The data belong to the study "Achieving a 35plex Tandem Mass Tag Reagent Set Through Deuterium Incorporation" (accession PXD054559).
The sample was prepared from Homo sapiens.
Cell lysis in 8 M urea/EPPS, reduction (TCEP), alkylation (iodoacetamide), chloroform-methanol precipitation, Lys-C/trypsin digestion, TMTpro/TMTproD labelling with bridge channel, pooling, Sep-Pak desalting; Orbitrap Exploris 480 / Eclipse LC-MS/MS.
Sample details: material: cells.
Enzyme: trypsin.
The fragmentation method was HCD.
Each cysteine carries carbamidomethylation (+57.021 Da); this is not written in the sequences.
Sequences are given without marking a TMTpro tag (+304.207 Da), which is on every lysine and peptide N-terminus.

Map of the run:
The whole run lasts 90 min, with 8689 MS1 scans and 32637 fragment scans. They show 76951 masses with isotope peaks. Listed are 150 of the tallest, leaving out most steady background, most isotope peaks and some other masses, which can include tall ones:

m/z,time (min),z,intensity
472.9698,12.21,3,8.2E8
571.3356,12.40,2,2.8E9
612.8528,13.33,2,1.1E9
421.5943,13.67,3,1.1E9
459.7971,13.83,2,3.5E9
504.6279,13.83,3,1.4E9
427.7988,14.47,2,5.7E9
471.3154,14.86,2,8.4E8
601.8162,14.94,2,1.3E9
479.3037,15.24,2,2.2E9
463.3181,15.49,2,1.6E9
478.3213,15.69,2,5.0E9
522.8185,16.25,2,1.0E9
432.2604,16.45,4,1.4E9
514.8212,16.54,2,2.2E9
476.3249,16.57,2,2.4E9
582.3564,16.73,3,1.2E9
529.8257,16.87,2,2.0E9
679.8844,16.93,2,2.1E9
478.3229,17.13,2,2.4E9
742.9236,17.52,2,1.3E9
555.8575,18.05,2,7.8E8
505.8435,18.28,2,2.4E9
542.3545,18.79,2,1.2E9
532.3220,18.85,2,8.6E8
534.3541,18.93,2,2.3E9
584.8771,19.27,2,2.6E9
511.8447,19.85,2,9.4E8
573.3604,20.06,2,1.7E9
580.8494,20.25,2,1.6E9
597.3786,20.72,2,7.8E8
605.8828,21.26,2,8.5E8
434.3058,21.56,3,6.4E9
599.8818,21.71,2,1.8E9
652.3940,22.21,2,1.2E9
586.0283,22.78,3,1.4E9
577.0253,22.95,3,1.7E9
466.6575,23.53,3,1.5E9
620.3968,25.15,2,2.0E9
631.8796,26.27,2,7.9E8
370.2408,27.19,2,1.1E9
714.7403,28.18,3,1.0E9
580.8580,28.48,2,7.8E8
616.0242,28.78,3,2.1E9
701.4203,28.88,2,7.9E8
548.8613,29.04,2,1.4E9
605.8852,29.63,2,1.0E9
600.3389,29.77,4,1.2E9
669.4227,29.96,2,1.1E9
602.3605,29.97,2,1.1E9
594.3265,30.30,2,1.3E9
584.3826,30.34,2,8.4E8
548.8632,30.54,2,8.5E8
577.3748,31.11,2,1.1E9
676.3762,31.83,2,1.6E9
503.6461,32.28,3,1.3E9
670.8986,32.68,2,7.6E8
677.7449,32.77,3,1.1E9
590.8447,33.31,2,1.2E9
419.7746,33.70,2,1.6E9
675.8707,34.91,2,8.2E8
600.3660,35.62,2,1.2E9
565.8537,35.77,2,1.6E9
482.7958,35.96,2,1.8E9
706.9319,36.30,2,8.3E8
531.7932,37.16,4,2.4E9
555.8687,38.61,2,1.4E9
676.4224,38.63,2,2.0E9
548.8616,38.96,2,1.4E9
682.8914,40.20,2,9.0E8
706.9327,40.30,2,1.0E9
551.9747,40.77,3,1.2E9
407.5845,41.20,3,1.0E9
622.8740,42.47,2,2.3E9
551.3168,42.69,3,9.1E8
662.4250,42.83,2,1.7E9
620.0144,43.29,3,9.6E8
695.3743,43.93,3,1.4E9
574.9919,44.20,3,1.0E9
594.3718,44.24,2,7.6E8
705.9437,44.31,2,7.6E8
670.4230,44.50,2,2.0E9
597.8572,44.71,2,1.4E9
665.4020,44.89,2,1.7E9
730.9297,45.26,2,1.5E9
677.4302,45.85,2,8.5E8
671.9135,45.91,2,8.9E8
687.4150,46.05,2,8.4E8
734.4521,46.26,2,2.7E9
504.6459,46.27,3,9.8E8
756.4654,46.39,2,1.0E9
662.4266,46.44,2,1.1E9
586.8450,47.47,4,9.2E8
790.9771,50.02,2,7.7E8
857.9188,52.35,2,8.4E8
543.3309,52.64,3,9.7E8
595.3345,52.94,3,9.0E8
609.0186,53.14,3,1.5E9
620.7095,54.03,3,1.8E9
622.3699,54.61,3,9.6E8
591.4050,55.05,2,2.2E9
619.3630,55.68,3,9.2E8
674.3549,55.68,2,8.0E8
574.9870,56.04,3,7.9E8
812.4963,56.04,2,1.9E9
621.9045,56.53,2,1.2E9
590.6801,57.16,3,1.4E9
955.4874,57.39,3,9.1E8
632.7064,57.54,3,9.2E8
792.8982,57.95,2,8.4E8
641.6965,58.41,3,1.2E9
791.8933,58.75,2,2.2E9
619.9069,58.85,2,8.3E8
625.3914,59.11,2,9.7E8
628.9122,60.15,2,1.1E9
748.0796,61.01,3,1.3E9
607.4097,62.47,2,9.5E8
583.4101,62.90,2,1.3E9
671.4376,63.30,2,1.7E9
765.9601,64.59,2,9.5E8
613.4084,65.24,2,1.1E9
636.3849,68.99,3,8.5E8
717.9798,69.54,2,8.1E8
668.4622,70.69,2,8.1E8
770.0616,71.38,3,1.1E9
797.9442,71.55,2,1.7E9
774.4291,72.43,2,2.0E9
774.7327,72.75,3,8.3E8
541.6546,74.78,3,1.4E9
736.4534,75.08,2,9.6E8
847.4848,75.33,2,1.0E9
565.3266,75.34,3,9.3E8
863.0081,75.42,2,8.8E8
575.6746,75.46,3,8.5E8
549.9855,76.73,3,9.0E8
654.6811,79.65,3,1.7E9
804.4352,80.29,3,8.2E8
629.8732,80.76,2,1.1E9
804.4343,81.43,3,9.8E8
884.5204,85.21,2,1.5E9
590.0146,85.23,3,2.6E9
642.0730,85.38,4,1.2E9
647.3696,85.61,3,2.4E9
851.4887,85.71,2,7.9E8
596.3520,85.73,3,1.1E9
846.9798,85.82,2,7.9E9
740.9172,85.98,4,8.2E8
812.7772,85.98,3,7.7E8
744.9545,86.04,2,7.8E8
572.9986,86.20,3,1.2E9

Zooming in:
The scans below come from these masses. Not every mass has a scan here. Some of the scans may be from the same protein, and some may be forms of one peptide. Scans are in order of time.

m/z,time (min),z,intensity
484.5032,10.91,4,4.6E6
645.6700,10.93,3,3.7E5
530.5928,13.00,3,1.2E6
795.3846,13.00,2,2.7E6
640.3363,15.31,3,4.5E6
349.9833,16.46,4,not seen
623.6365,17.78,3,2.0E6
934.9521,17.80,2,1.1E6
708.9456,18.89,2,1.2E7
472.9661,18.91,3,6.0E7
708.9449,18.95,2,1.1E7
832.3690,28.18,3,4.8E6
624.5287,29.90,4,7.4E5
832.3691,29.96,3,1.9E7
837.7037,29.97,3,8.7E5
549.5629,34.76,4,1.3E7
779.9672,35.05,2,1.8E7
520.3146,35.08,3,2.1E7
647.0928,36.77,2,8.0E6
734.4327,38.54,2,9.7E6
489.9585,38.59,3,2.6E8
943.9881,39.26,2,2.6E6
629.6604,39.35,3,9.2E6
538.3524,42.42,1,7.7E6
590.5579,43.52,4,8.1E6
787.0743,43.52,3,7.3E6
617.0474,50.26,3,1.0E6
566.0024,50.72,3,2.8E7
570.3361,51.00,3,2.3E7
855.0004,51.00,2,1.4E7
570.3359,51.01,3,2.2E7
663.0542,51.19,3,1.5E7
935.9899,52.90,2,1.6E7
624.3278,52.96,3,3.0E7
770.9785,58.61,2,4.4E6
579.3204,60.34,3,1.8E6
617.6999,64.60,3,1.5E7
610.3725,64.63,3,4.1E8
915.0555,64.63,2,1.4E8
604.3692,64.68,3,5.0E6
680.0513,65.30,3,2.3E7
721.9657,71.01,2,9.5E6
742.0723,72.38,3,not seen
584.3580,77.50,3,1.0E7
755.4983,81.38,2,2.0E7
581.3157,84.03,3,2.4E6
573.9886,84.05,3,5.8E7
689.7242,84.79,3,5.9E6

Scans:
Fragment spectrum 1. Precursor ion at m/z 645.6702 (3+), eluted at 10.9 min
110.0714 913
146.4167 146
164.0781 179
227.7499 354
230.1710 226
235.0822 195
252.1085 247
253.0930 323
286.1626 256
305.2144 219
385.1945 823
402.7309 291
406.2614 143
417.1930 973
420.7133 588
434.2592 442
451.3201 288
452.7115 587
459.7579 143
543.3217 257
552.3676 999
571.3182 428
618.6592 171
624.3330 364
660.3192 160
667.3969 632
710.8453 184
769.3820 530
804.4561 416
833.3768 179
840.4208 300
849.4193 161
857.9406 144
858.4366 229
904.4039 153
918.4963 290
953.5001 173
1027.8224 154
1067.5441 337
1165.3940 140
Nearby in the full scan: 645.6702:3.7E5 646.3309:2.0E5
Candidate peptides: {"EHM[Oxidation]DAINHDTK": "firm, 99%"}
Fragment matches:
ion	m/z
immonium H	110.0714
int NH	252.1085
int HD	253.0930
b2 2+	286.1626
tag ion	305.2144
y4 2+	402.7309
a1	406.2614
b4 2+	417.1930
b1	434.2592
y1	451.3201
b5 2+	452.7115
y5 2+	459.7579
a2	543.3217
y2	552.3676
b2	571.3182
precursor-CH4SO 3+	624.3330
y3	667.3969
b4-CH4SO	769.3820
y4	804.4561
b4	833.3768
b5-CH4SO	840.4208
b5	904.4039
y5	918.4963
b6-CH4SO	953.5001
b7-CH4SO	1067.5441

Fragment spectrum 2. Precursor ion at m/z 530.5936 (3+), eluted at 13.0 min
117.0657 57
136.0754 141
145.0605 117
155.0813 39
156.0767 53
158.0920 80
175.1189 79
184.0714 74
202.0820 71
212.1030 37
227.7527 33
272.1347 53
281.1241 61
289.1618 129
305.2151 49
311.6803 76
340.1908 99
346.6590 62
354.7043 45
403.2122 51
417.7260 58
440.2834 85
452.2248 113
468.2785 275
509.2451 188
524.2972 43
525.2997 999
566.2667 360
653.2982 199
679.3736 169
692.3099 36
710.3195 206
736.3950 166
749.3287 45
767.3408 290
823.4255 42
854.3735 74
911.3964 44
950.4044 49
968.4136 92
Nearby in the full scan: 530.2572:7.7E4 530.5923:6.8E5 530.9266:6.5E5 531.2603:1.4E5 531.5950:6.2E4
Candidate peptides: {"YGPGGSGGSGGYGGR": "firm, 99%"}
Fragment matches:
ion	m/z
int GS-CO	117.0657
immonium Y	136.0754
int GS	145.0605
int GP	155.0813
y1-NH3	158.0920
y1	175.1189
int GGS-H2O	184.0714
int GGS	202.0820
int GPG	212.1030
y3-NH3	272.1347
y3	289.1618
tag ion	305.2151
y8-H2O 2+	346.6590
a1	440.2834
y4	452.2248
b1	468.2785
y5	509.2451
b2	525.2997
y6	566.2667
y7	653.2982
b4	679.3736
y8-H2O	692.3099
y8	710.3195
b5	736.3950
y9-H2O	749.3287
y9	767.3408
b6	823.4255
y10	854.3735
y11	911.3964
y12-H2O	950.4044
y12	968.4136

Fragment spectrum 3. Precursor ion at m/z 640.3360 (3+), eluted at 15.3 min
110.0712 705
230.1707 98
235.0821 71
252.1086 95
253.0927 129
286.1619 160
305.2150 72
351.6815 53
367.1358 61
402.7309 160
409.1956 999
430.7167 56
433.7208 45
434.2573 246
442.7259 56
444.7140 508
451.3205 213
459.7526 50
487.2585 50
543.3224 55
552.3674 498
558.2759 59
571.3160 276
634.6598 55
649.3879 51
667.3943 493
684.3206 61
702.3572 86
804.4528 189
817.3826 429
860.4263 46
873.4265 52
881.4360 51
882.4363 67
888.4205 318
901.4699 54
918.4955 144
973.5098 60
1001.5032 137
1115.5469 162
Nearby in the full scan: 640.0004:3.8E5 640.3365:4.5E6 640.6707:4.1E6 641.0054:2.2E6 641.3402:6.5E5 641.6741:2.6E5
Relative to scan 1, this peptide measures about 16.00 Da lighter. Shared peaks include that scan's b2 2+, y1, y2, y3, y4, y4 2+, y5 and y5 2+. Moved by the same mass, divided by the ion's charge: that scan's b4 to 817.3826, b4 2+ to 409.1956, b5 to 888.4205, b5 2+ to 444.7140.
Candidate peptides: {"EHMDAINHDTK": "firm, 99%"}
Fragment matches:
ion	m/z
immonium H	110.0712
int NH	252.1086
int HD	253.0927
b2 2+	286.1619
tag ion	305.2150
b3 2+	351.6815
int NHD	367.1358
y4 2+	402.7309
b4 2+	409.1956
b1	434.2573
b5 2+	444.7140
y1	451.3205
y5 2+	459.7526
a2	543.3224
y2	552.3674
b7 2+	558.2759
b2	571.3160
precursor-NH3 3+	634.6598
y3-H2O	649.3879
y3	667.3943
b9 2+	684.3206
b3	702.3572
y4	804.4528
b4	817.3826
a5	860.4263
b5	888.4205
y5-NH3	901.4699
y5	918.4955
a6	973.5098
b6	1001.5032
b7	1115.5469

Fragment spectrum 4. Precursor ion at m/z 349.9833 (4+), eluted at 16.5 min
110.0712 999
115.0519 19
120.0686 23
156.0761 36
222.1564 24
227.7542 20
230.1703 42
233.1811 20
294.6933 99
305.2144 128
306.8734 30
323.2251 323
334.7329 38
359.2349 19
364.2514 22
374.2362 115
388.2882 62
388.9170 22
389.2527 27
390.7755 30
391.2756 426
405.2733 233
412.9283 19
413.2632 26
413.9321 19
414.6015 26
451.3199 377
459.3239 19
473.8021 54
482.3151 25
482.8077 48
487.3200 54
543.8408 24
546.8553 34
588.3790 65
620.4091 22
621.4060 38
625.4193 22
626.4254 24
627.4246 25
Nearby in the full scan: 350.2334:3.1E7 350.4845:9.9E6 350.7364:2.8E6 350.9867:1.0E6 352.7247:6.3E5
Candidate peptides: unassigned

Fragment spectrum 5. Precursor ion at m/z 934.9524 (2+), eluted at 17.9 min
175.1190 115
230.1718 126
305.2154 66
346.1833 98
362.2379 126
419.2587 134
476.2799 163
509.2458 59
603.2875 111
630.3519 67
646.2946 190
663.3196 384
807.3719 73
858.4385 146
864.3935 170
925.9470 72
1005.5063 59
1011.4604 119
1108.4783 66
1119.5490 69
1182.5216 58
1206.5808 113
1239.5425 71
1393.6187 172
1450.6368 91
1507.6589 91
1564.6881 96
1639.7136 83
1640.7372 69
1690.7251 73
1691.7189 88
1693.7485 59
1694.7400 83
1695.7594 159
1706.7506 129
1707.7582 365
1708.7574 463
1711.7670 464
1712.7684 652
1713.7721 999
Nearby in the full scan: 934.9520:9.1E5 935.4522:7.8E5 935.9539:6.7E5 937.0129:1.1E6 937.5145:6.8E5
Candidate peptides: {"GGGPGGGNFGGSPGYGGGR": "firm, 99%"}
Fragment matches:
ion	m/z
y1	175.1190
tag ion	305.2154
y4	346.1833
b1	362.2379
b2	419.2587
b3	476.2799
y5	509.2458
b5	630.3519
y7-NH3	646.2946
y7	663.3196
y9	807.3719
b8	858.4385
y10	864.3935
precursor-H2O 2+	925.9470
b9	1005.5063
y11	1011.4604
y12-NH3	1108.4783
b11	1119.5490
y13	1182.5216
b12	1206.5808
y14	1239.5425
y16	1393.6187
y17	1450.6368
y18	1507.6589

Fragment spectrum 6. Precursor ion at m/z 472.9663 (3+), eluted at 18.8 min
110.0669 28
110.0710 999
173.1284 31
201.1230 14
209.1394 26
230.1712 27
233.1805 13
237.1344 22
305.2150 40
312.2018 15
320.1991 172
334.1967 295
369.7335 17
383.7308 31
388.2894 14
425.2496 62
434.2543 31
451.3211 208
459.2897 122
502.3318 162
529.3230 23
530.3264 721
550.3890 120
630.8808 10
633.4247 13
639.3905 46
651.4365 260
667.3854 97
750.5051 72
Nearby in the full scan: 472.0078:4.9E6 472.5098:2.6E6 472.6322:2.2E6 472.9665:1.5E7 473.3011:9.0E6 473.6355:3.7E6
Candidate peptides: {"PGAHVTVK": "firm, 99%"}
Fragment matches:
ion	m/z
immonium H	110.0710
int VT-CO	173.1284
int VT	201.1230
int HV-CO	209.1394
int HV	237.1344
tag ion	305.2150
b4 2+	334.1967
b5 2+	383.7308
b6-H2O 2+	425.2496
b6 2+	434.2543
y1	451.3211
b2	459.2897
a3	502.3318
b3	530.3264
y2	550.3890
y3-H2O	633.4247
a4	639.3905
y3	651.4365
b4	667.3854
y4	750.5051

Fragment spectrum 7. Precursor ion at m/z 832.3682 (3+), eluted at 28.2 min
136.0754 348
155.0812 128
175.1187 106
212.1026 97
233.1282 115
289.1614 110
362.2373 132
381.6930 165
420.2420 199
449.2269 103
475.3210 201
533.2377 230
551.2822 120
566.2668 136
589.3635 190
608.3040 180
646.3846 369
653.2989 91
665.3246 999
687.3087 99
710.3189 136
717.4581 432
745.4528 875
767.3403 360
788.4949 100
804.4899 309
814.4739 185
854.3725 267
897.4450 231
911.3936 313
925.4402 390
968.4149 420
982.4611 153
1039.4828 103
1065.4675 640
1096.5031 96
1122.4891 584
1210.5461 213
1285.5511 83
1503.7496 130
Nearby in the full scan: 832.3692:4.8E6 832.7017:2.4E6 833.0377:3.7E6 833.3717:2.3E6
Compared with scan 2, this peptide measures about 905.32 Da heavier. Shared peaks include scan 2's y3, y6, y7, y8, y9, y10, y11 and y12.
Candidate peptides: {"N[Deamidated]MGGPYGGGNYGPGGSGGSGGYGGR": "firm, 99%"}
Fragment matches:
ion	m/z
immonium Y	136.0754
int GP	155.0812
y1	175.1187
int GGP	212.1026
y3	289.1614
b1	420.2420
y13 2+	533.2377
b2	551.2822
y6	566.2668
b3	608.3040
y7	653.2989
b4	665.3246
y8	710.3189
y9	767.3403
y10	854.3725
a6	897.4450
y11	911.3936
b6	925.4402
y12	968.4149
b7	982.4611
b8	1039.4828
y13	1065.4675
b9	1096.5031
y14	1122.4891
b10	1210.5461
y15	1285.5511

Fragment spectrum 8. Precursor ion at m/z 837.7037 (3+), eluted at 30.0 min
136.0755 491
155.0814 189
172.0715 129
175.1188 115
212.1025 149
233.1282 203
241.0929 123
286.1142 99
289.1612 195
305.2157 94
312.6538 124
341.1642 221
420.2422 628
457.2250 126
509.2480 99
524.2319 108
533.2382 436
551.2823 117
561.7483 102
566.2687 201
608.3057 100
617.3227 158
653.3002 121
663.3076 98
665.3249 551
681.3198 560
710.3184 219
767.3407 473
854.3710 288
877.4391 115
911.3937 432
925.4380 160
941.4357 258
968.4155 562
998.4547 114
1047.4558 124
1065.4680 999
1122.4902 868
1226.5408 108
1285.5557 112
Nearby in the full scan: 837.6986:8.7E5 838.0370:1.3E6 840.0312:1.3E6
Against scan 7, this peptide measures about 16.01 Da heavier. Shared peaks include scan 7's y9, y10, y11, y12, y13, y13 2+, y14 and y15. Moved by the same mass: that scan's b4 to 681.3198, b6 to 941.4357, b7 to 998.4547, b10 to 1226.5408.
Candidate peptides: {"N[Deamidated]M[Oxidation]GGPYGGGNYGPGGSGGSGGYGGR": "good, 85%", "N[Deamidated]MGGP[Oxidation]YGGGNYGPGGSGGSGGYGGR": "speculative, 10%"}
Fragment matches (best match):
ion	m/z
immonium Y	136.0755
int GP	155.0814
int GN	172.0715
y1	175.1188
int GGP	212.1025
int GGGN	286.1142
y3	289.1612
tag ion	305.2157
b1	420.2422
y5	509.2480
y13-H2O 2+	524.2319
y13 2+	533.2382
y14 2+	561.7483
y6	566.2687
b4-CH4SO	617.3227
y7	653.3002
b4-H2O	663.3076
b4	681.3198
y8	710.3184
y9	767.3407
y10	854.3710
b6-CH4SO	877.4391
y11	911.3937
b6	941.4357
y12	968.4155
b7	998.4547
y13-H2O	1047.4558
y13	1065.4680
y14	1122.4902
b10	1226.5408
y15	1285.5557

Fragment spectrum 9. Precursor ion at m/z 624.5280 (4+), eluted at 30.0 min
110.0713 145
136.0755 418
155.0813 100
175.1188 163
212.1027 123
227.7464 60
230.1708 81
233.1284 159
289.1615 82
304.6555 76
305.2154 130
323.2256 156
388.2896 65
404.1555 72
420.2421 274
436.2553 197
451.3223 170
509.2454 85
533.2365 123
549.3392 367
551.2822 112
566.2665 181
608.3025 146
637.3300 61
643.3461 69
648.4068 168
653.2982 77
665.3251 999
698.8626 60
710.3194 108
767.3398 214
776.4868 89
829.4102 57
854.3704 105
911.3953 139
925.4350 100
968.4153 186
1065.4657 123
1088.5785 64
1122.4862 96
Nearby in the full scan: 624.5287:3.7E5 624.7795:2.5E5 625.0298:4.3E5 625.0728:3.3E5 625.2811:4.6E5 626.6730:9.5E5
Same neutral mass as scan 7, in a different charge state, but 2 min later. Shared peaks include that scan's y8, y9, y10, y11, y12, y13, y13 2+ and y14.
Candidate peptides: {"N[Deamidated]MGGPYGGGNYGPGGSGGSGGYGGR": "firm, 99%"}
Fragment matches:
ion	m/z
immonium Y	136.0755
int GP	155.0813
y1	175.1188
int GGP	212.1027
y3	289.1615
tag ion	305.2154
b1	420.2421
y5	509.2454
y13 2+	533.2365
b2	551.2822
y6	566.2665
b3	608.3025
a4	637.3300
y7	653.2982
b4	665.3251
y8	710.3194
y9	767.3398
y10	854.3704
y11	911.3953
b6	925.4350
y12	968.4153
y13	1065.4657
y14	1122.4862

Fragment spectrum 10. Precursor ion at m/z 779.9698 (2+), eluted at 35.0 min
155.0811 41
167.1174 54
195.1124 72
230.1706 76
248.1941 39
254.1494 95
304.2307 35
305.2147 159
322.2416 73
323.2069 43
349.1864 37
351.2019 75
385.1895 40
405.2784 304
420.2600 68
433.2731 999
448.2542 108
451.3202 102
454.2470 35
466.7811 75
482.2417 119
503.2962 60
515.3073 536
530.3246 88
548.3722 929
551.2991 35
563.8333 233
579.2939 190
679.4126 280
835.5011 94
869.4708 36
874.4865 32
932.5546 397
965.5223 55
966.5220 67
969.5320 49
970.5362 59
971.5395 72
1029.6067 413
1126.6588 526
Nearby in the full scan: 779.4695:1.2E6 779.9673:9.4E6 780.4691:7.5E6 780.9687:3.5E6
Candidate peptides: {"QPPPGVMPK": "firm, 99%"}
Fragment matches:
ion	m/z
int PG	155.0811
int PP-CO	167.1174
int PP	195.1124
int PGV	254.1494
tag ion	305.2147
int PPPG	349.1864
int PPGV	351.2019
int PGVM	385.1895
a1	405.2784
b1	433.2731
int PPPGV	448.2542
y1	451.3202
y6 2+	466.7811
int PPGVM	482.2417
y7 2+	515.3073
b2	530.3246
y2	548.3722
y8 2+	563.8333
int PPPGVM	579.2939
y3	679.4126
y5	835.5011
y6	932.5546
y7	1029.6067
y8	1126.6588

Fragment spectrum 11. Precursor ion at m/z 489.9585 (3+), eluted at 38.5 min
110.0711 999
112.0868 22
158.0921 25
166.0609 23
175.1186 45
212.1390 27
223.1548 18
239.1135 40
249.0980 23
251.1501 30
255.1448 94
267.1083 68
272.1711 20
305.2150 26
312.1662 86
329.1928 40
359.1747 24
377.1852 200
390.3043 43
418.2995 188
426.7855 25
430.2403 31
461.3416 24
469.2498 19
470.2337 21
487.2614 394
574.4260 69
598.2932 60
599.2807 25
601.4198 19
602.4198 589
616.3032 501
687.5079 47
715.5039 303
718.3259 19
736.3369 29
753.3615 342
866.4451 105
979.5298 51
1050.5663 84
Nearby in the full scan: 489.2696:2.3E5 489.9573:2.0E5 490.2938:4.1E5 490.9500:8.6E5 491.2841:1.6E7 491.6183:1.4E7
Candidate peptides: {"LALLHEGTGPR": "firm, 99%"}
Fragment matches:
ion	m/z
immonium H	110.0711
immonium R-NH3	112.0868
y1-NH3	158.0921
y1	175.1186
int LH-CO	223.1548
int HE-CO	239.1135
int HE-H2O	249.0980
int LH	251.1501
y2-NH3	255.1448
int HE	267.1083
y2	272.1711
tag ion	305.2150
y3-NH3	312.1662
y3	329.1928
y7 2+	377.1852
a1	390.3043
b1	418.2995
b5 2+	426.7855
y4	430.2403
a2	461.3416
y5-H2O	469.2498
y5-NH3	470.2337
y5	487.2614
a3	574.4260
y6-H2O	598.2932
y6-NH3	599.2807
b3	602.4198
y6	616.3032
a4	687.5079
b4	715.5039
y7-NH3	736.3369
y7	753.3615
y8	866.4451
y9	979.5298
y10	1050.5663

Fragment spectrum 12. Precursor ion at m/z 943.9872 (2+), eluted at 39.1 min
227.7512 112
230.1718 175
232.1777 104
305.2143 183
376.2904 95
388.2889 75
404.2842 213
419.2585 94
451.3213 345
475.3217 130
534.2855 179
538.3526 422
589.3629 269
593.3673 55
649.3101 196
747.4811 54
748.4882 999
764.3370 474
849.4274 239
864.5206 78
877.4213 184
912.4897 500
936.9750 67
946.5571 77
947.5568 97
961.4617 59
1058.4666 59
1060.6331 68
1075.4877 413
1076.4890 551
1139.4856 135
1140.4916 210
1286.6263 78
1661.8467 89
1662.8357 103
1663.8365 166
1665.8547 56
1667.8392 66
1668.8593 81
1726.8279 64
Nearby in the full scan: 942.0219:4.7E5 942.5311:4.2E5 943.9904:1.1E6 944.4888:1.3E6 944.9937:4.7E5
Candidate peptides: {"NDDDIM[Oxidation]DPISK": "firm, 99%"}
Fragment matches:
ion	m/z
tag ion	305.2143
b1	419.2585
y1	451.3213
b2	534.2855
y2	538.3526
b3	649.3101
y4	748.4882
b4	764.3370
a5	849.4274
b5	877.4213
y6-CH4SO	946.5571
b7-CH4SO	1075.4877
b7-CH4SO 13C	1076.4890
b7	1139.4856

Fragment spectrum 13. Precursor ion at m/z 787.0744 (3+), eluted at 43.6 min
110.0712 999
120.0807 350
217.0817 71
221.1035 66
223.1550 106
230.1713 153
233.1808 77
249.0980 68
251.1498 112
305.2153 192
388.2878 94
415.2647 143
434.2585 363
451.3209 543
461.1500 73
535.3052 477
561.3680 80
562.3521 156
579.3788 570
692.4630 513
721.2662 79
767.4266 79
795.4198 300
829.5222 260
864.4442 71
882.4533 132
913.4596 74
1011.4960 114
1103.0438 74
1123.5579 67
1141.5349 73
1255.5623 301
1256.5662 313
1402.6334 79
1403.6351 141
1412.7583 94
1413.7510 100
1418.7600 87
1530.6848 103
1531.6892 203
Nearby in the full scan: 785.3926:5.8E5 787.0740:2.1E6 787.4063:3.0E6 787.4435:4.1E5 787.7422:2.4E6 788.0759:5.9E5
Candidate peptides: {"ETPYSEEDFQHLQK": "firm, 99%"}
Fragment matches:
ion	m/z
immonium H	110.0712
immonium F	120.0807
int SE	217.0817
int HL-CO	223.1550
int HL	251.1498
tag ion	305.2153
y4 2+	415.2647
b1	434.2585
y1	451.3209
int SEED	461.1500
b2	535.3052
y2-H2O	561.3680
y2-NH3	562.3521
y2	579.3788
y3	692.4630
int PYSEED	721.2662
a4	767.4266
b4	795.4198
y4	829.5222
b5	882.4533
b6	1011.4960
b8	1255.5623
b8 13C	1256.5662
b9	1402.6334
b10	1530.6848

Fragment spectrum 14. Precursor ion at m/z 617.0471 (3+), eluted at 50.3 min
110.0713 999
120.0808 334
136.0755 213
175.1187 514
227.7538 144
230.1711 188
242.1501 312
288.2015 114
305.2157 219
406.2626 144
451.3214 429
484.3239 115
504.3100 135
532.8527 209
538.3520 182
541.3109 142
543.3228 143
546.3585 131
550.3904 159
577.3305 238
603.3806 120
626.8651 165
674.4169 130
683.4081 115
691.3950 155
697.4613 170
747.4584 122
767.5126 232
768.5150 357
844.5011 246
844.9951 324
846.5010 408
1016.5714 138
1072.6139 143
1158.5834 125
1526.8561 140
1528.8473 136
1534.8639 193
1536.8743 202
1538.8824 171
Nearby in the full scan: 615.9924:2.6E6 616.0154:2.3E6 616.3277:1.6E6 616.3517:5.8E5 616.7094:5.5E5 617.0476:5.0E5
Candidate peptides: {"DKNDAVLPLVR selected as M+1": "tentative, 55%"}
Fragment matches:
ion	m/z
y1	175.1187
tag ion	305.2157
y4	484.3239
b4 2+	541.3109
y7	767.5126
y7 13C	768.5150

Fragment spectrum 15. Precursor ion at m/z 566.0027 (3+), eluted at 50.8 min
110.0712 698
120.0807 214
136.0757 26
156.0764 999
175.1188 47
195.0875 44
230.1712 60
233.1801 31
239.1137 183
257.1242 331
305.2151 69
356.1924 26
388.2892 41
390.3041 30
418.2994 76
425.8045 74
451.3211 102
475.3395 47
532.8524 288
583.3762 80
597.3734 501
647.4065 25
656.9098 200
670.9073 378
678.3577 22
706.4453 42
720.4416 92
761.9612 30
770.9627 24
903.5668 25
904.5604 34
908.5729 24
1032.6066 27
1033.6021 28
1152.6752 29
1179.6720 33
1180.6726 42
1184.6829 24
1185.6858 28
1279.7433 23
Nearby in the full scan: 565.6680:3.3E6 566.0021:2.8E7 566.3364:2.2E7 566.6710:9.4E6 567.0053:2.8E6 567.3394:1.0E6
Candidate peptides: {"IKVDEFVTH": "firm, 99%"}
Fragment matches:
ion	m/z
immonium H	110.0712
immonium F	120.0807
y1	156.0764
y2-H2O	239.1137
y2	257.1242
tag ion	305.2151
y3	356.1924
a1	390.3041
b1	418.2994
b2 2+	425.8045
b3 2+	475.3395
b4 2+	532.8524
b5 2+	597.3734
int KVD	647.4065
b6 2+	670.9073
b7 2+	720.4416
b8-H2O 2+	761.9612
b8 2+	770.9627

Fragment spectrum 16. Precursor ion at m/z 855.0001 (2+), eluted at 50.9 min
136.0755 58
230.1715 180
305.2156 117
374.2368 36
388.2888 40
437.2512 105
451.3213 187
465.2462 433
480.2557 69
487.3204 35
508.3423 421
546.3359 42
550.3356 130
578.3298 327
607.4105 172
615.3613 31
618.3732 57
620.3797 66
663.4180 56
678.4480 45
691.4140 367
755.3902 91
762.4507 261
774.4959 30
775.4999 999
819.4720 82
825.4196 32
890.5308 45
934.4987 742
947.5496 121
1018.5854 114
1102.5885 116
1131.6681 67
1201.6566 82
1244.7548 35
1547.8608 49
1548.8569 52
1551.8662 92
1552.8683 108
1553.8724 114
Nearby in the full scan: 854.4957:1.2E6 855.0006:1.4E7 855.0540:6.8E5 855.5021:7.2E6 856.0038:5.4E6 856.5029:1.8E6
Candidate peptides: {"CILAGDPAVGK": "firm, 99%"}
Fragment matches:
ion	m/z
tag ion	305.2156
a1	437.2512
y1	451.3213
b1	465.2462
y2	508.3423
a2	550.3356
b2	578.3298
y3	607.4105
a3	663.4180
y4	678.4480
b3	691.4140
b4	762.4507
y5	775.4999
b5	819.4720
y6	890.5308
b6	934.4987
y7	947.5496
y8	1018.5854
b8	1102.5885
y9	1131.6681
b9	1201.6566
y10	1244.7548

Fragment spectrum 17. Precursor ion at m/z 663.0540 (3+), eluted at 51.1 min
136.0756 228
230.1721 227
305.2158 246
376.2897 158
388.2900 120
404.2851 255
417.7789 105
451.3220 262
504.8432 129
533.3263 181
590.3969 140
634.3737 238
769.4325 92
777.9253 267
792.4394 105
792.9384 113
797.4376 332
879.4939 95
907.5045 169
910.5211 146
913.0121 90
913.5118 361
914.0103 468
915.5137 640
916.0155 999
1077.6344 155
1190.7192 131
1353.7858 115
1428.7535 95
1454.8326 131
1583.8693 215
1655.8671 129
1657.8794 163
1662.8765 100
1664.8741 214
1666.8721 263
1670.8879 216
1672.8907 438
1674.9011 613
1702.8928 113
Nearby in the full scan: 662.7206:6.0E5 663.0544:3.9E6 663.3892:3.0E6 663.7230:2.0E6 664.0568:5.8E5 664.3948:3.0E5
Candidate peptides: {"VETYLNENLRK": "firm, 99%"}
Fragment matches:
ion	m/z
immonium Y	136.0756
tag ion	305.2158
a1	376.2897
b1	404.2851
y4 2+	417.7789
y1	451.3220
b2	533.3263
y2-NH3	590.3969
b3	634.3737
y10 2+	792.4394
y10 2+ 13C	792.9384
b4	797.4376
b5	910.5211
y6	1077.6344
y7	1190.7192
y8	1353.7858
y9	1454.8326
y10	1583.8693

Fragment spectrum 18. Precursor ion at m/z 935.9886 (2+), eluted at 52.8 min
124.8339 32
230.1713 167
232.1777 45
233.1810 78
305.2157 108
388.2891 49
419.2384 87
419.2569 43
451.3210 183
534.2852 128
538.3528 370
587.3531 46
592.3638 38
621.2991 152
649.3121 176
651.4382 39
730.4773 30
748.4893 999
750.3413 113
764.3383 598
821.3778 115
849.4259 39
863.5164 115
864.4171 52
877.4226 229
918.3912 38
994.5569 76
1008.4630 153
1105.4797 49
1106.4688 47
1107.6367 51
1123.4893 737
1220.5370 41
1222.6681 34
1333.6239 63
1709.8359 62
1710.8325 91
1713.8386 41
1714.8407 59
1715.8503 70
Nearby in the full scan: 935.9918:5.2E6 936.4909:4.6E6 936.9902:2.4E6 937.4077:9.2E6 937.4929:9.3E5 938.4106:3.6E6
Compared with scan 12, the neutral mass is about 16.00 Da lighter. The peaks in common include scan 12's b1, b2, b3, b4, b5, y1, y2 and y4. Shifted by that mass: scan 12's b7 to 1123.4893.
Candidate peptides: {"NDDDIMDPISK": "firm, 99%"}
Fragment matches:
ion	m/z
tag ion	305.2157
b1	419.2569
y1	451.3210
b2	534.2852
y2	538.3528
b3	649.3121
y3	651.4382
y4-H2O	730.4773
y4	748.4893
b4	764.3383
a5	849.4259
y5	863.5164
b5	877.4226
y6	994.5569
b6	1008.4630
b7-H2O	1105.4797
b7-NH3	1106.4688
y7	1107.6367
b7	1123.4893
b8	1220.5370
y8	1222.6681
b9	1333.6239

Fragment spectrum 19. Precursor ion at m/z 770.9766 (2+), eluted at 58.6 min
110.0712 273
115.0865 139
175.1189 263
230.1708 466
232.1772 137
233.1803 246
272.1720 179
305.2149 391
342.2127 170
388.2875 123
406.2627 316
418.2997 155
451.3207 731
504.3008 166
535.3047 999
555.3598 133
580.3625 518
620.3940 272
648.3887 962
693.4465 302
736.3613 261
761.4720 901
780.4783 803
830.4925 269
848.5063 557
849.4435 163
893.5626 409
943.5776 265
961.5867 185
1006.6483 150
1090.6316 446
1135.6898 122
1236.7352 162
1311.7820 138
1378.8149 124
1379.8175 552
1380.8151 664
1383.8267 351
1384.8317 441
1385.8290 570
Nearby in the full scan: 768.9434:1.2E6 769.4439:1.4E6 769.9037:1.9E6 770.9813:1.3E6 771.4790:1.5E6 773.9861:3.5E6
Candidate peptides: {"TEILSLEK": "firm, 99%"}
Fragment matches:
ion	m/z
tag ion	305.2149
b1	406.2627
y1	451.3207
b2	535.3047
y2	580.3625
a3	620.3940
b3	648.3887
y3	693.4465
b4	761.4720
y4	780.4783
b5-H2O	830.4925
b5	848.5063
y5	893.5626
b6-H2O	943.5776
b6	961.5867
y6	1006.6483
b7	1090.6316
y7	1135.6898

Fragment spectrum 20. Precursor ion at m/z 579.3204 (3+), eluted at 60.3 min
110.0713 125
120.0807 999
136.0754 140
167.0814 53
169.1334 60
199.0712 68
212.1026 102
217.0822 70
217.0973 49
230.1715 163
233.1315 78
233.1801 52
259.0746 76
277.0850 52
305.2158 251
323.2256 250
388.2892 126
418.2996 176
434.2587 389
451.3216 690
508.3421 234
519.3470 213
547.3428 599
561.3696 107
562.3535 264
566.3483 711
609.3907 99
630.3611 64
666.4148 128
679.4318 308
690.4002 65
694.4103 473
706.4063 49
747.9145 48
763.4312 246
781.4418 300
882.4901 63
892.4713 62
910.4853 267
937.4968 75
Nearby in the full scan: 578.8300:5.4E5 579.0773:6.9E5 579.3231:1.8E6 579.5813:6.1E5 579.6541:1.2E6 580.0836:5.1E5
Candidate peptides: {"ELFSEM[Oxidation]LDK": "firm, 99%"}
Fragment matches:
ion	m/z
immonium F	120.0807
int SE-H2O	199.0712
int SE	217.0822
int EM[Oxidation]-H2O	259.0746
int EM[Oxidation]	277.0850
tag ion	305.2158
b1	434.2587
y1	451.3216
a2	519.3470
b2	547.3428
y2	566.3483
a3	666.4148
y3	679.4318
b3	694.4103
b4-H2O	763.4312
b4	781.4418
a5	882.4901
b5-H2O	892.4713
b5	910.4853
y5-H2O	937.4968

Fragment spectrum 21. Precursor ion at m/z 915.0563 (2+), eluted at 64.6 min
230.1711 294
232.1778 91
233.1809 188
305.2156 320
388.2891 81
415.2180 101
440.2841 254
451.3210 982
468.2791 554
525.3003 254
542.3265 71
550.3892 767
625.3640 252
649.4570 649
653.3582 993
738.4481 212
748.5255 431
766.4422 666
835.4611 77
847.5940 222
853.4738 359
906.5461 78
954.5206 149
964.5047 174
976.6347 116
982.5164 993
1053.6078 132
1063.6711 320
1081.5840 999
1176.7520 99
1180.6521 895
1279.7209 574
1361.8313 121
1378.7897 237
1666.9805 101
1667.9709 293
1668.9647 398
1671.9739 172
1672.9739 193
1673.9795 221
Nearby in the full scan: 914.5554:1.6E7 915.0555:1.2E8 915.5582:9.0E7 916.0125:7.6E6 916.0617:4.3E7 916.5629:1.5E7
Candidate peptides: {"YGQISEVVVVK": "firm, 99%"}
Fragment matches:
ion	m/z
tag ion	305.2156
int SEVV	415.2180
a1	440.2841
y1	451.3210
b1	468.2791
b2	525.3003
y2	550.3892
a3	625.3640
y3	649.4570
b3	653.3582
a4	738.4481
y4	748.5255
b4	766.4422
b5-H2O	835.4611
y5	847.5940
b5	853.4738
precursor-NH3 2+	906.5461
a6	954.5206
b6-H2O	964.5047
y6	976.6347
b6	982.5164
y7	1063.6711
b7	1081.5840
y8	1176.7520
b8	1180.6521
b9	1279.7209
y10	1361.8313
b10	1378.7897

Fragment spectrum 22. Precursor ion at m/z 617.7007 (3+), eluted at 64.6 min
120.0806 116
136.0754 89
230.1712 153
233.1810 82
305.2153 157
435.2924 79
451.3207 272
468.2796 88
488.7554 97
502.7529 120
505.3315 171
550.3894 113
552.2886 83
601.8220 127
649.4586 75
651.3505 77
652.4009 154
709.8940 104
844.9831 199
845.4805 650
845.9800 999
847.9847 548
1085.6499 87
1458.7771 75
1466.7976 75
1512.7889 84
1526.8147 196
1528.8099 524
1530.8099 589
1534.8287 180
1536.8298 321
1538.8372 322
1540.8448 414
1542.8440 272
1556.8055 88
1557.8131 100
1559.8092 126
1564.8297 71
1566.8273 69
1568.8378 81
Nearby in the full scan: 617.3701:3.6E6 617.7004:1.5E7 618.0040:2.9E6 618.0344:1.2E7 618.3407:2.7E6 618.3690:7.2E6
Candidate peptides: {"YGQISEVVVVK and a sodium ion in place of a proton (+21.982 Da), position not fixed by the fragments": "tentative, 40%"}
Fragment matches:
ion	m/z
immonium Y	136.0754
tag ion	305.2153
y1	451.3207
b1	468.2796
y2	550.3894
y3	649.4586
y7	1085.6499

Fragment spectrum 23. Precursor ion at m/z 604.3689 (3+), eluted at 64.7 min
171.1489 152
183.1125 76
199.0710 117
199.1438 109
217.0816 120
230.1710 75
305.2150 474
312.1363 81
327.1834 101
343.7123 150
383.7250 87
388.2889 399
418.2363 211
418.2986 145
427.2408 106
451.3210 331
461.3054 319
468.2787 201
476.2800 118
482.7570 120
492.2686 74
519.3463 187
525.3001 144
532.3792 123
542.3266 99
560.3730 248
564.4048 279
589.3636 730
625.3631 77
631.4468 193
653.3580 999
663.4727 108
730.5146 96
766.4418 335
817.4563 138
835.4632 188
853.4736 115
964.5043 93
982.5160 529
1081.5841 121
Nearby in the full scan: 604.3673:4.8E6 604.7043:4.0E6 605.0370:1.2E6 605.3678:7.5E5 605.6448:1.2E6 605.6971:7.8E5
Candidate peptides: not identified

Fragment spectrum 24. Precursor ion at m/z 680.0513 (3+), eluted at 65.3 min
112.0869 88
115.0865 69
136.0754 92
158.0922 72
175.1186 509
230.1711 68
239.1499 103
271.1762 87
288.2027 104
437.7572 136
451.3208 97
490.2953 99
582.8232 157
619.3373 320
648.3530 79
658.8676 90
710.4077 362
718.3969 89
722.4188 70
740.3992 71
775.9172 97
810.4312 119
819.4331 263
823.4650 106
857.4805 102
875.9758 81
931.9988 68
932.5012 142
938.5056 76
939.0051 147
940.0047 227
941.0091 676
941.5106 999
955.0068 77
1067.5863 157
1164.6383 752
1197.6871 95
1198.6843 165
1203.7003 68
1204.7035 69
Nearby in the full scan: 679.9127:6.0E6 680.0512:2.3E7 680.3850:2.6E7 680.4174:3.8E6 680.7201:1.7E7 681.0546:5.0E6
Candidate peptides: {"NAEVRPPFTYASLIR": "firm, 99%"}
Fragment matches:
ion	m/z
immonium R-NH3	112.0869
immonium Y	136.0754
y1-NH3	158.0922
y1	175.1186
y2-NH3	271.1762
y2	288.2027
b5 2+	437.7572
b2	490.2953
y10 2+	582.8232
b3	619.3373
b9 2+	658.8676
y12 2+	710.4077
y6	722.4188
b10 2+	740.3992
b11 2+	775.9172
b12-H2O 2+	810.4312
b12 2+	819.4331
y7	823.4650
b5-NH3	857.4805
b13 2+	875.9758
y9	1067.5863
y10	1164.6383

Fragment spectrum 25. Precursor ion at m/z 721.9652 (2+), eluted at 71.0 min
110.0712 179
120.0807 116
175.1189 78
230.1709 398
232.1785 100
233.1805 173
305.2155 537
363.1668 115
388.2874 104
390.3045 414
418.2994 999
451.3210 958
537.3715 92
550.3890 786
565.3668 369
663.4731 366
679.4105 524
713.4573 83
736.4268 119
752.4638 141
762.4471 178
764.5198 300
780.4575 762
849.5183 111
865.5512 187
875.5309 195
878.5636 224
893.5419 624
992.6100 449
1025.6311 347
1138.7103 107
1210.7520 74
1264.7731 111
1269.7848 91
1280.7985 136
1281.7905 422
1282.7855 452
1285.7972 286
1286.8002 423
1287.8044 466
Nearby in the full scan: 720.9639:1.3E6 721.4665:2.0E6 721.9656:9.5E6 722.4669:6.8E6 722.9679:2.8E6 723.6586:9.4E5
Candidate peptides: {"LFNTIVK": "firm, 99%"}
Fragment matches:
ion	m/z
immonium F	120.0807
tag ion	305.2155
int FNT	363.1668
a1	390.3045
b1	418.2994
y1	451.3210
a2	537.3715
y2	550.3890
b2	565.3668
y3	663.4731
b3	679.4105
precursor-NH3 2+	713.4573
a4	752.4638
b4-H2O	762.4471
y4	764.5198
b4	780.4575
a5	865.5512
b5-H2O	875.5309
y5	878.5636
b5	893.5419
b6	992.6100
y6	1025.6311

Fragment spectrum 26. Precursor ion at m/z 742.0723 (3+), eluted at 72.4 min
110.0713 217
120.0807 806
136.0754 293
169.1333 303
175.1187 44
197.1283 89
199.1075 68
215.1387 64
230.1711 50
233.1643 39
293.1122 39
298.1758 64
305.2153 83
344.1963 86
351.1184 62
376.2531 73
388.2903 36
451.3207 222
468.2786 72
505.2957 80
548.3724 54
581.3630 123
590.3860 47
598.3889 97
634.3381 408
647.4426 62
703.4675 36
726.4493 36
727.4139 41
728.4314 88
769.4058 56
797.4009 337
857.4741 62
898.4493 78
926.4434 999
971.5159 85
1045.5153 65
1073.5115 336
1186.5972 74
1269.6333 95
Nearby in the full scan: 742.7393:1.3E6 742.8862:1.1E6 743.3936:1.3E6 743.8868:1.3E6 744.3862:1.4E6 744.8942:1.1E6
Candidate peptides: no reliable match

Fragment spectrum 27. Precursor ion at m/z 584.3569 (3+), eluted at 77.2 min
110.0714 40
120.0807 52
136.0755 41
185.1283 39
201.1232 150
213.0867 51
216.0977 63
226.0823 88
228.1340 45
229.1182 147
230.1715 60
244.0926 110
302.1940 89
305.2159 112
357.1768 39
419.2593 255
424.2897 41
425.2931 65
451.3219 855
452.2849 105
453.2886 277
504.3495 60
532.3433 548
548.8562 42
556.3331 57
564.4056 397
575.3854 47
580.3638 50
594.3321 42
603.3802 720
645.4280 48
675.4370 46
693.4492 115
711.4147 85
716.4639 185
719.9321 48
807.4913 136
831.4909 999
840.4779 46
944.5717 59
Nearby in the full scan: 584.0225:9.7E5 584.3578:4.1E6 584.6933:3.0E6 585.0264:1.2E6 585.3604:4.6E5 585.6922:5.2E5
Candidate peptides: {"NLALDINELK": "firm, 99%"}
Fragment matches:
ion	m/z
int LA	185.1283
int LD-CO	201.1232
int NE-CO	216.0977
int NE-H2O	226.0823
int IN	228.1340
int LD	229.1182
int NE	244.0926
tag ion	305.2159
int INE	357.1768
b1	419.2593
y1	451.3219
a2	504.3495
b2	532.3433
y2	564.4056
a3	575.3854
b3	603.3802
y3-H2O	675.4370
y3	693.4492
b4	716.4639
y4	807.4913
b5	831.4909
b6	944.5717

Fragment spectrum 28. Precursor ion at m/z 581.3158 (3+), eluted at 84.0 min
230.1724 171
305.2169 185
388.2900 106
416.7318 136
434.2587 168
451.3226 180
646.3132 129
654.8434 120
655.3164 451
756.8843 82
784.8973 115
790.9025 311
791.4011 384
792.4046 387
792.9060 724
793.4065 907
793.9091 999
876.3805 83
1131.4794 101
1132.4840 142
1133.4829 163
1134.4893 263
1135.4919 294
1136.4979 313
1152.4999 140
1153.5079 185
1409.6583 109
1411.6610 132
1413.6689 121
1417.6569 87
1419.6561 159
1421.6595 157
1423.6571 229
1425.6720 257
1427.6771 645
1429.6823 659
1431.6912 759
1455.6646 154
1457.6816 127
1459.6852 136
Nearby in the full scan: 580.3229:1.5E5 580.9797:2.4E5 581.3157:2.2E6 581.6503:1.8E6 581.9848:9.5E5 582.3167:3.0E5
Candidate peptides: no peptide assigned

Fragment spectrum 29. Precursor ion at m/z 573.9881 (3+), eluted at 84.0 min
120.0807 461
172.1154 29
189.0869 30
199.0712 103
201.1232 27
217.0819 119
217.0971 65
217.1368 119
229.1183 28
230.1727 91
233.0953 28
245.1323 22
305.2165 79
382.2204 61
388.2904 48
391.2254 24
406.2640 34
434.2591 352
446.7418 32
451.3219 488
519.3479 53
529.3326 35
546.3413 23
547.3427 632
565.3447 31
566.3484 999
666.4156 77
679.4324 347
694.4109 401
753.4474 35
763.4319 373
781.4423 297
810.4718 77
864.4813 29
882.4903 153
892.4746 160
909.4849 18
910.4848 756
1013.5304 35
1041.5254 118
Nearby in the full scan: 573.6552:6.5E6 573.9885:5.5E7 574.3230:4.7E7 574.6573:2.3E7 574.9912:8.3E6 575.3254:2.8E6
Against scan 20, this peptide measures about 16.00 Da lighter. Shared peaks include that scan's b1, b2, b3, b4, b5, y1, y2 and y3.
Candidate peptides: {"ELFSEMLDK": "firm, 99%"}
Fragment matches:
ion	m/z
immonium F	120.0807
int SE-CO	189.0869
int SE-H2O	199.0712
int LD-CO	201.1232
int SE	217.0819
int ML-CO	217.1368
int LD	229.1183
int ML	245.1323
tag ion	305.2165
a1	406.2640
b1	434.2591
y1	451.3219
a2	519.3479
b2-H2O	529.3326
b2	547.3427
y2	566.3484
a3	666.4156
y3	679.4324
b3	694.4109
a4	753.4474
b4-H2O	763.4319
b4	781.4423
y4	810.4718
a5	882.4903
b5-H2O	892.4746
b5	910.4848
a6	1013.5304
b6	1041.5254

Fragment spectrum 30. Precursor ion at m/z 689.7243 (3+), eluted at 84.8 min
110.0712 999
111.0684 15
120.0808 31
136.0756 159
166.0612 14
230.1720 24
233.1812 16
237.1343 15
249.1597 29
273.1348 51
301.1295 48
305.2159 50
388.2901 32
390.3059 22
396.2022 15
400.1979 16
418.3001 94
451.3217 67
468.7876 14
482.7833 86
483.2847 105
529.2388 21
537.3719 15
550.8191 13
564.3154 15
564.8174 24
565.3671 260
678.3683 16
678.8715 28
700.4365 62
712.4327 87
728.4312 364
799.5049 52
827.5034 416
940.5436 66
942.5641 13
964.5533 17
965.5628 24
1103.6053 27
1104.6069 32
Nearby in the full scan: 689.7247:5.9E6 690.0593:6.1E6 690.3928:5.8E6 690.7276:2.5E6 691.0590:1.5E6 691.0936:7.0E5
Candidate peptides: {"LFYVHYIDFNK": "firm, 99%"}
Fragment matches:
ion	m/z
immonium H	110.0712
immonium F	120.0808
immonium Y	136.0756
int VH	237.1343
int HY-CO	273.1348
int HY	301.1295
tag ion	305.2159
a1	390.3059
int YVH	400.1979
b1	418.3001
y1	451.3217
b5 2+	482.7833
b5 2+ 13C	483.2847
int HYID	529.2388
a2	537.3719
b6 2+	564.3154
b2	565.3671
b8 2+	678.3683
a3	700.4365
y3	712.4327
b3	728.4312
a4	799.5049
b4	827.5034
y5	940.5436
b5	964.5533
y6	1103.6053
y6 13C	1104.6069

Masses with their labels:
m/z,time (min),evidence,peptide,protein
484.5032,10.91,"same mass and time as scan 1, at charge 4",EHM[Oxidation]DAINHDTK,SMC3
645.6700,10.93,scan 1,EHM[Oxidation]DAINHDTK,SMC3
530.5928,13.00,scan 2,YGPGGSGGSGGYGGR,HNRNPA2B1
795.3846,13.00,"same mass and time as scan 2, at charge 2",YGPGGSGGSGGYGGR,HNRNPA2B1
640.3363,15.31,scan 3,EHMDAINHDTK,SMC3
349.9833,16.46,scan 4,unassigned,-
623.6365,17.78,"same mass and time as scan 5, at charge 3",GGGPGGGNFGGSPGYGGGR,HNRNPA2B1
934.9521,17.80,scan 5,GGGPGGGNFGGSPGYGGGR,HNRNPA2B1
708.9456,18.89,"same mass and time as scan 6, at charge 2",PGAHVTVK,HNRNPA2B1
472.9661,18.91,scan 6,PGAHVTVK,HNRNPA2B1
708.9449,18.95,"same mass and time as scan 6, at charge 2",PGAHVTVK,HNRNPA2B1
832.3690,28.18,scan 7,N[Deamidated]MGGPYGGGNYGPGGSGGSGGYGGR,HNRNPA2B1
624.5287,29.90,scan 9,N[Deamidated]MGGPYGGGNYGPGGSGGSGGYGGR,HNRNPA2B1
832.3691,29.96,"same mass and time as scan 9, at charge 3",N[Deamidated]MGGPYGGGNYGPGGSGGSGGYGGR,HNRNPA2B1
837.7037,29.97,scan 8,N[Deamidated]M[Oxidation]GGPYGGGNYGPGGSGGSGGYGGR (site uncertain),HNRNPA2B1
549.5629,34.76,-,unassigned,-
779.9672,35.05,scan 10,QPPPGVMPK,CNOT1
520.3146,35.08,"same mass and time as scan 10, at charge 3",QPPPGVMPK,CNOT1
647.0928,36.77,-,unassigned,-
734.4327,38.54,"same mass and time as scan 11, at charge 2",LALLHEGTGPR,SMC3
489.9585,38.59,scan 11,LALLHEGTGPR,SMC3
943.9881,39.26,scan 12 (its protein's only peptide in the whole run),NDDDIM[Oxidation]DPISK,PPP4R3A (rests on one peptide)
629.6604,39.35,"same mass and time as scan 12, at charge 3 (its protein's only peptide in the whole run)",NDDDIM[Oxidation]DPISK,PPP4R3A (rests on one peptide)
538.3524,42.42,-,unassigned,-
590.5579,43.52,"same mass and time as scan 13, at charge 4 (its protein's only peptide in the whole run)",ETPYSEEDFQHLQK,MIS12 (rests on one peptide)
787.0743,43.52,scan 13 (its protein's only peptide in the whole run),ETPYSEEDFQHLQK,MIS12 (rests on one peptide)
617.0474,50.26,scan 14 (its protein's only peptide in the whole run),DKNDAVLPLVR selected as M+1 (uncertain),"RASA2, if the peptide is right (rests on one peptide)"
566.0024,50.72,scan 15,IKVDEFVTH,ADH5
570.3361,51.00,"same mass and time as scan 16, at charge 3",CILAGDPAVGK,IFT27
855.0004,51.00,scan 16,CILAGDPAVGK,IFT27
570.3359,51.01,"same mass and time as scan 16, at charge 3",CILAGDPAVGK,IFT27
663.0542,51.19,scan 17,VETYLNENLRK,SMC3
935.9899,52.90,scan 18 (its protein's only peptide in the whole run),NDDDIMDPISK,PPP4R3A (rests on one peptide)
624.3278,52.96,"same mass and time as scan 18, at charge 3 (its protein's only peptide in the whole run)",NDDDIMDPISK,PPP4R3A (rests on one peptide)
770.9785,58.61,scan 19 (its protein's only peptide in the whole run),TEILSLEK,NIF3L1 (rests on one peptide)
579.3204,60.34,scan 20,ELFSEM[Oxidation]LDK,IFT27
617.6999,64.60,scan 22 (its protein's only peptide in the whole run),"YGQISEVVVVK, carrying a sodium ion in place of a proton (+21.982 Da) at an undetermined site (only a guess)","CIRBP, if the peptide is right (rests on one peptide)"
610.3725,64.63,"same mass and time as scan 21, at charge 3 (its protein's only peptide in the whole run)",YGQISEVVVVK,CIRBP (rests on one peptide)
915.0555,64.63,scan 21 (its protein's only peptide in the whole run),YGQISEVVVVK,CIRBP (rests on one peptide)
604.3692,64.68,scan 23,unassigned,-
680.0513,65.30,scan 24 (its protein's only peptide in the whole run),NAEVRPPFTYASLIR,FOXP1 (rests on one peptide)
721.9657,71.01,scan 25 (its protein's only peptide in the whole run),LFNTIVK,RASA2 (rests on one peptide)
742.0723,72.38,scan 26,unassigned,-
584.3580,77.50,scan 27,NLALDINELK,CNOT1
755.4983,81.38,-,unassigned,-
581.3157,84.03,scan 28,unassigned,-
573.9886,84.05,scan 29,ELFSEMLDK,IFT27
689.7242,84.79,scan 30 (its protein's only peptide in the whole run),LFYVHYIDFNK,KAT5 (rests on one peptide)

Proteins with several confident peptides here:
- Scans 1, 3, 11 and 17: 3 peptides of Structural maintenance of chromosomes protein 3 (SMC3, Q9UQE7). These scans cover residues 62-72, 828-838 and 910-920 of its 1217 residues.
- Scans 2, 5, 6, 7, 8 and 9: 4 peptides of Heterogeneous nuclear ribonucleoproteins A2/B1 (HNRNPA2B1, P22626). These scans cover residues 105-112, 248-266 and 326-350 of its 353 residues.
- Scans 10 and 27: 2 peptides of CCR4-NOT transcription complex subunit 1 (CNOT1, A5YKK6). These scans cover residues 686-694 and 1289-1298 of its 2376 residues.
- Scans 16, 20 and 29: 2 peptides of Intraflagellar transport protein 27 homolog (IFT27, Q9BW83). These scans cover residues 8-18 and 69-77 of its 186 residues.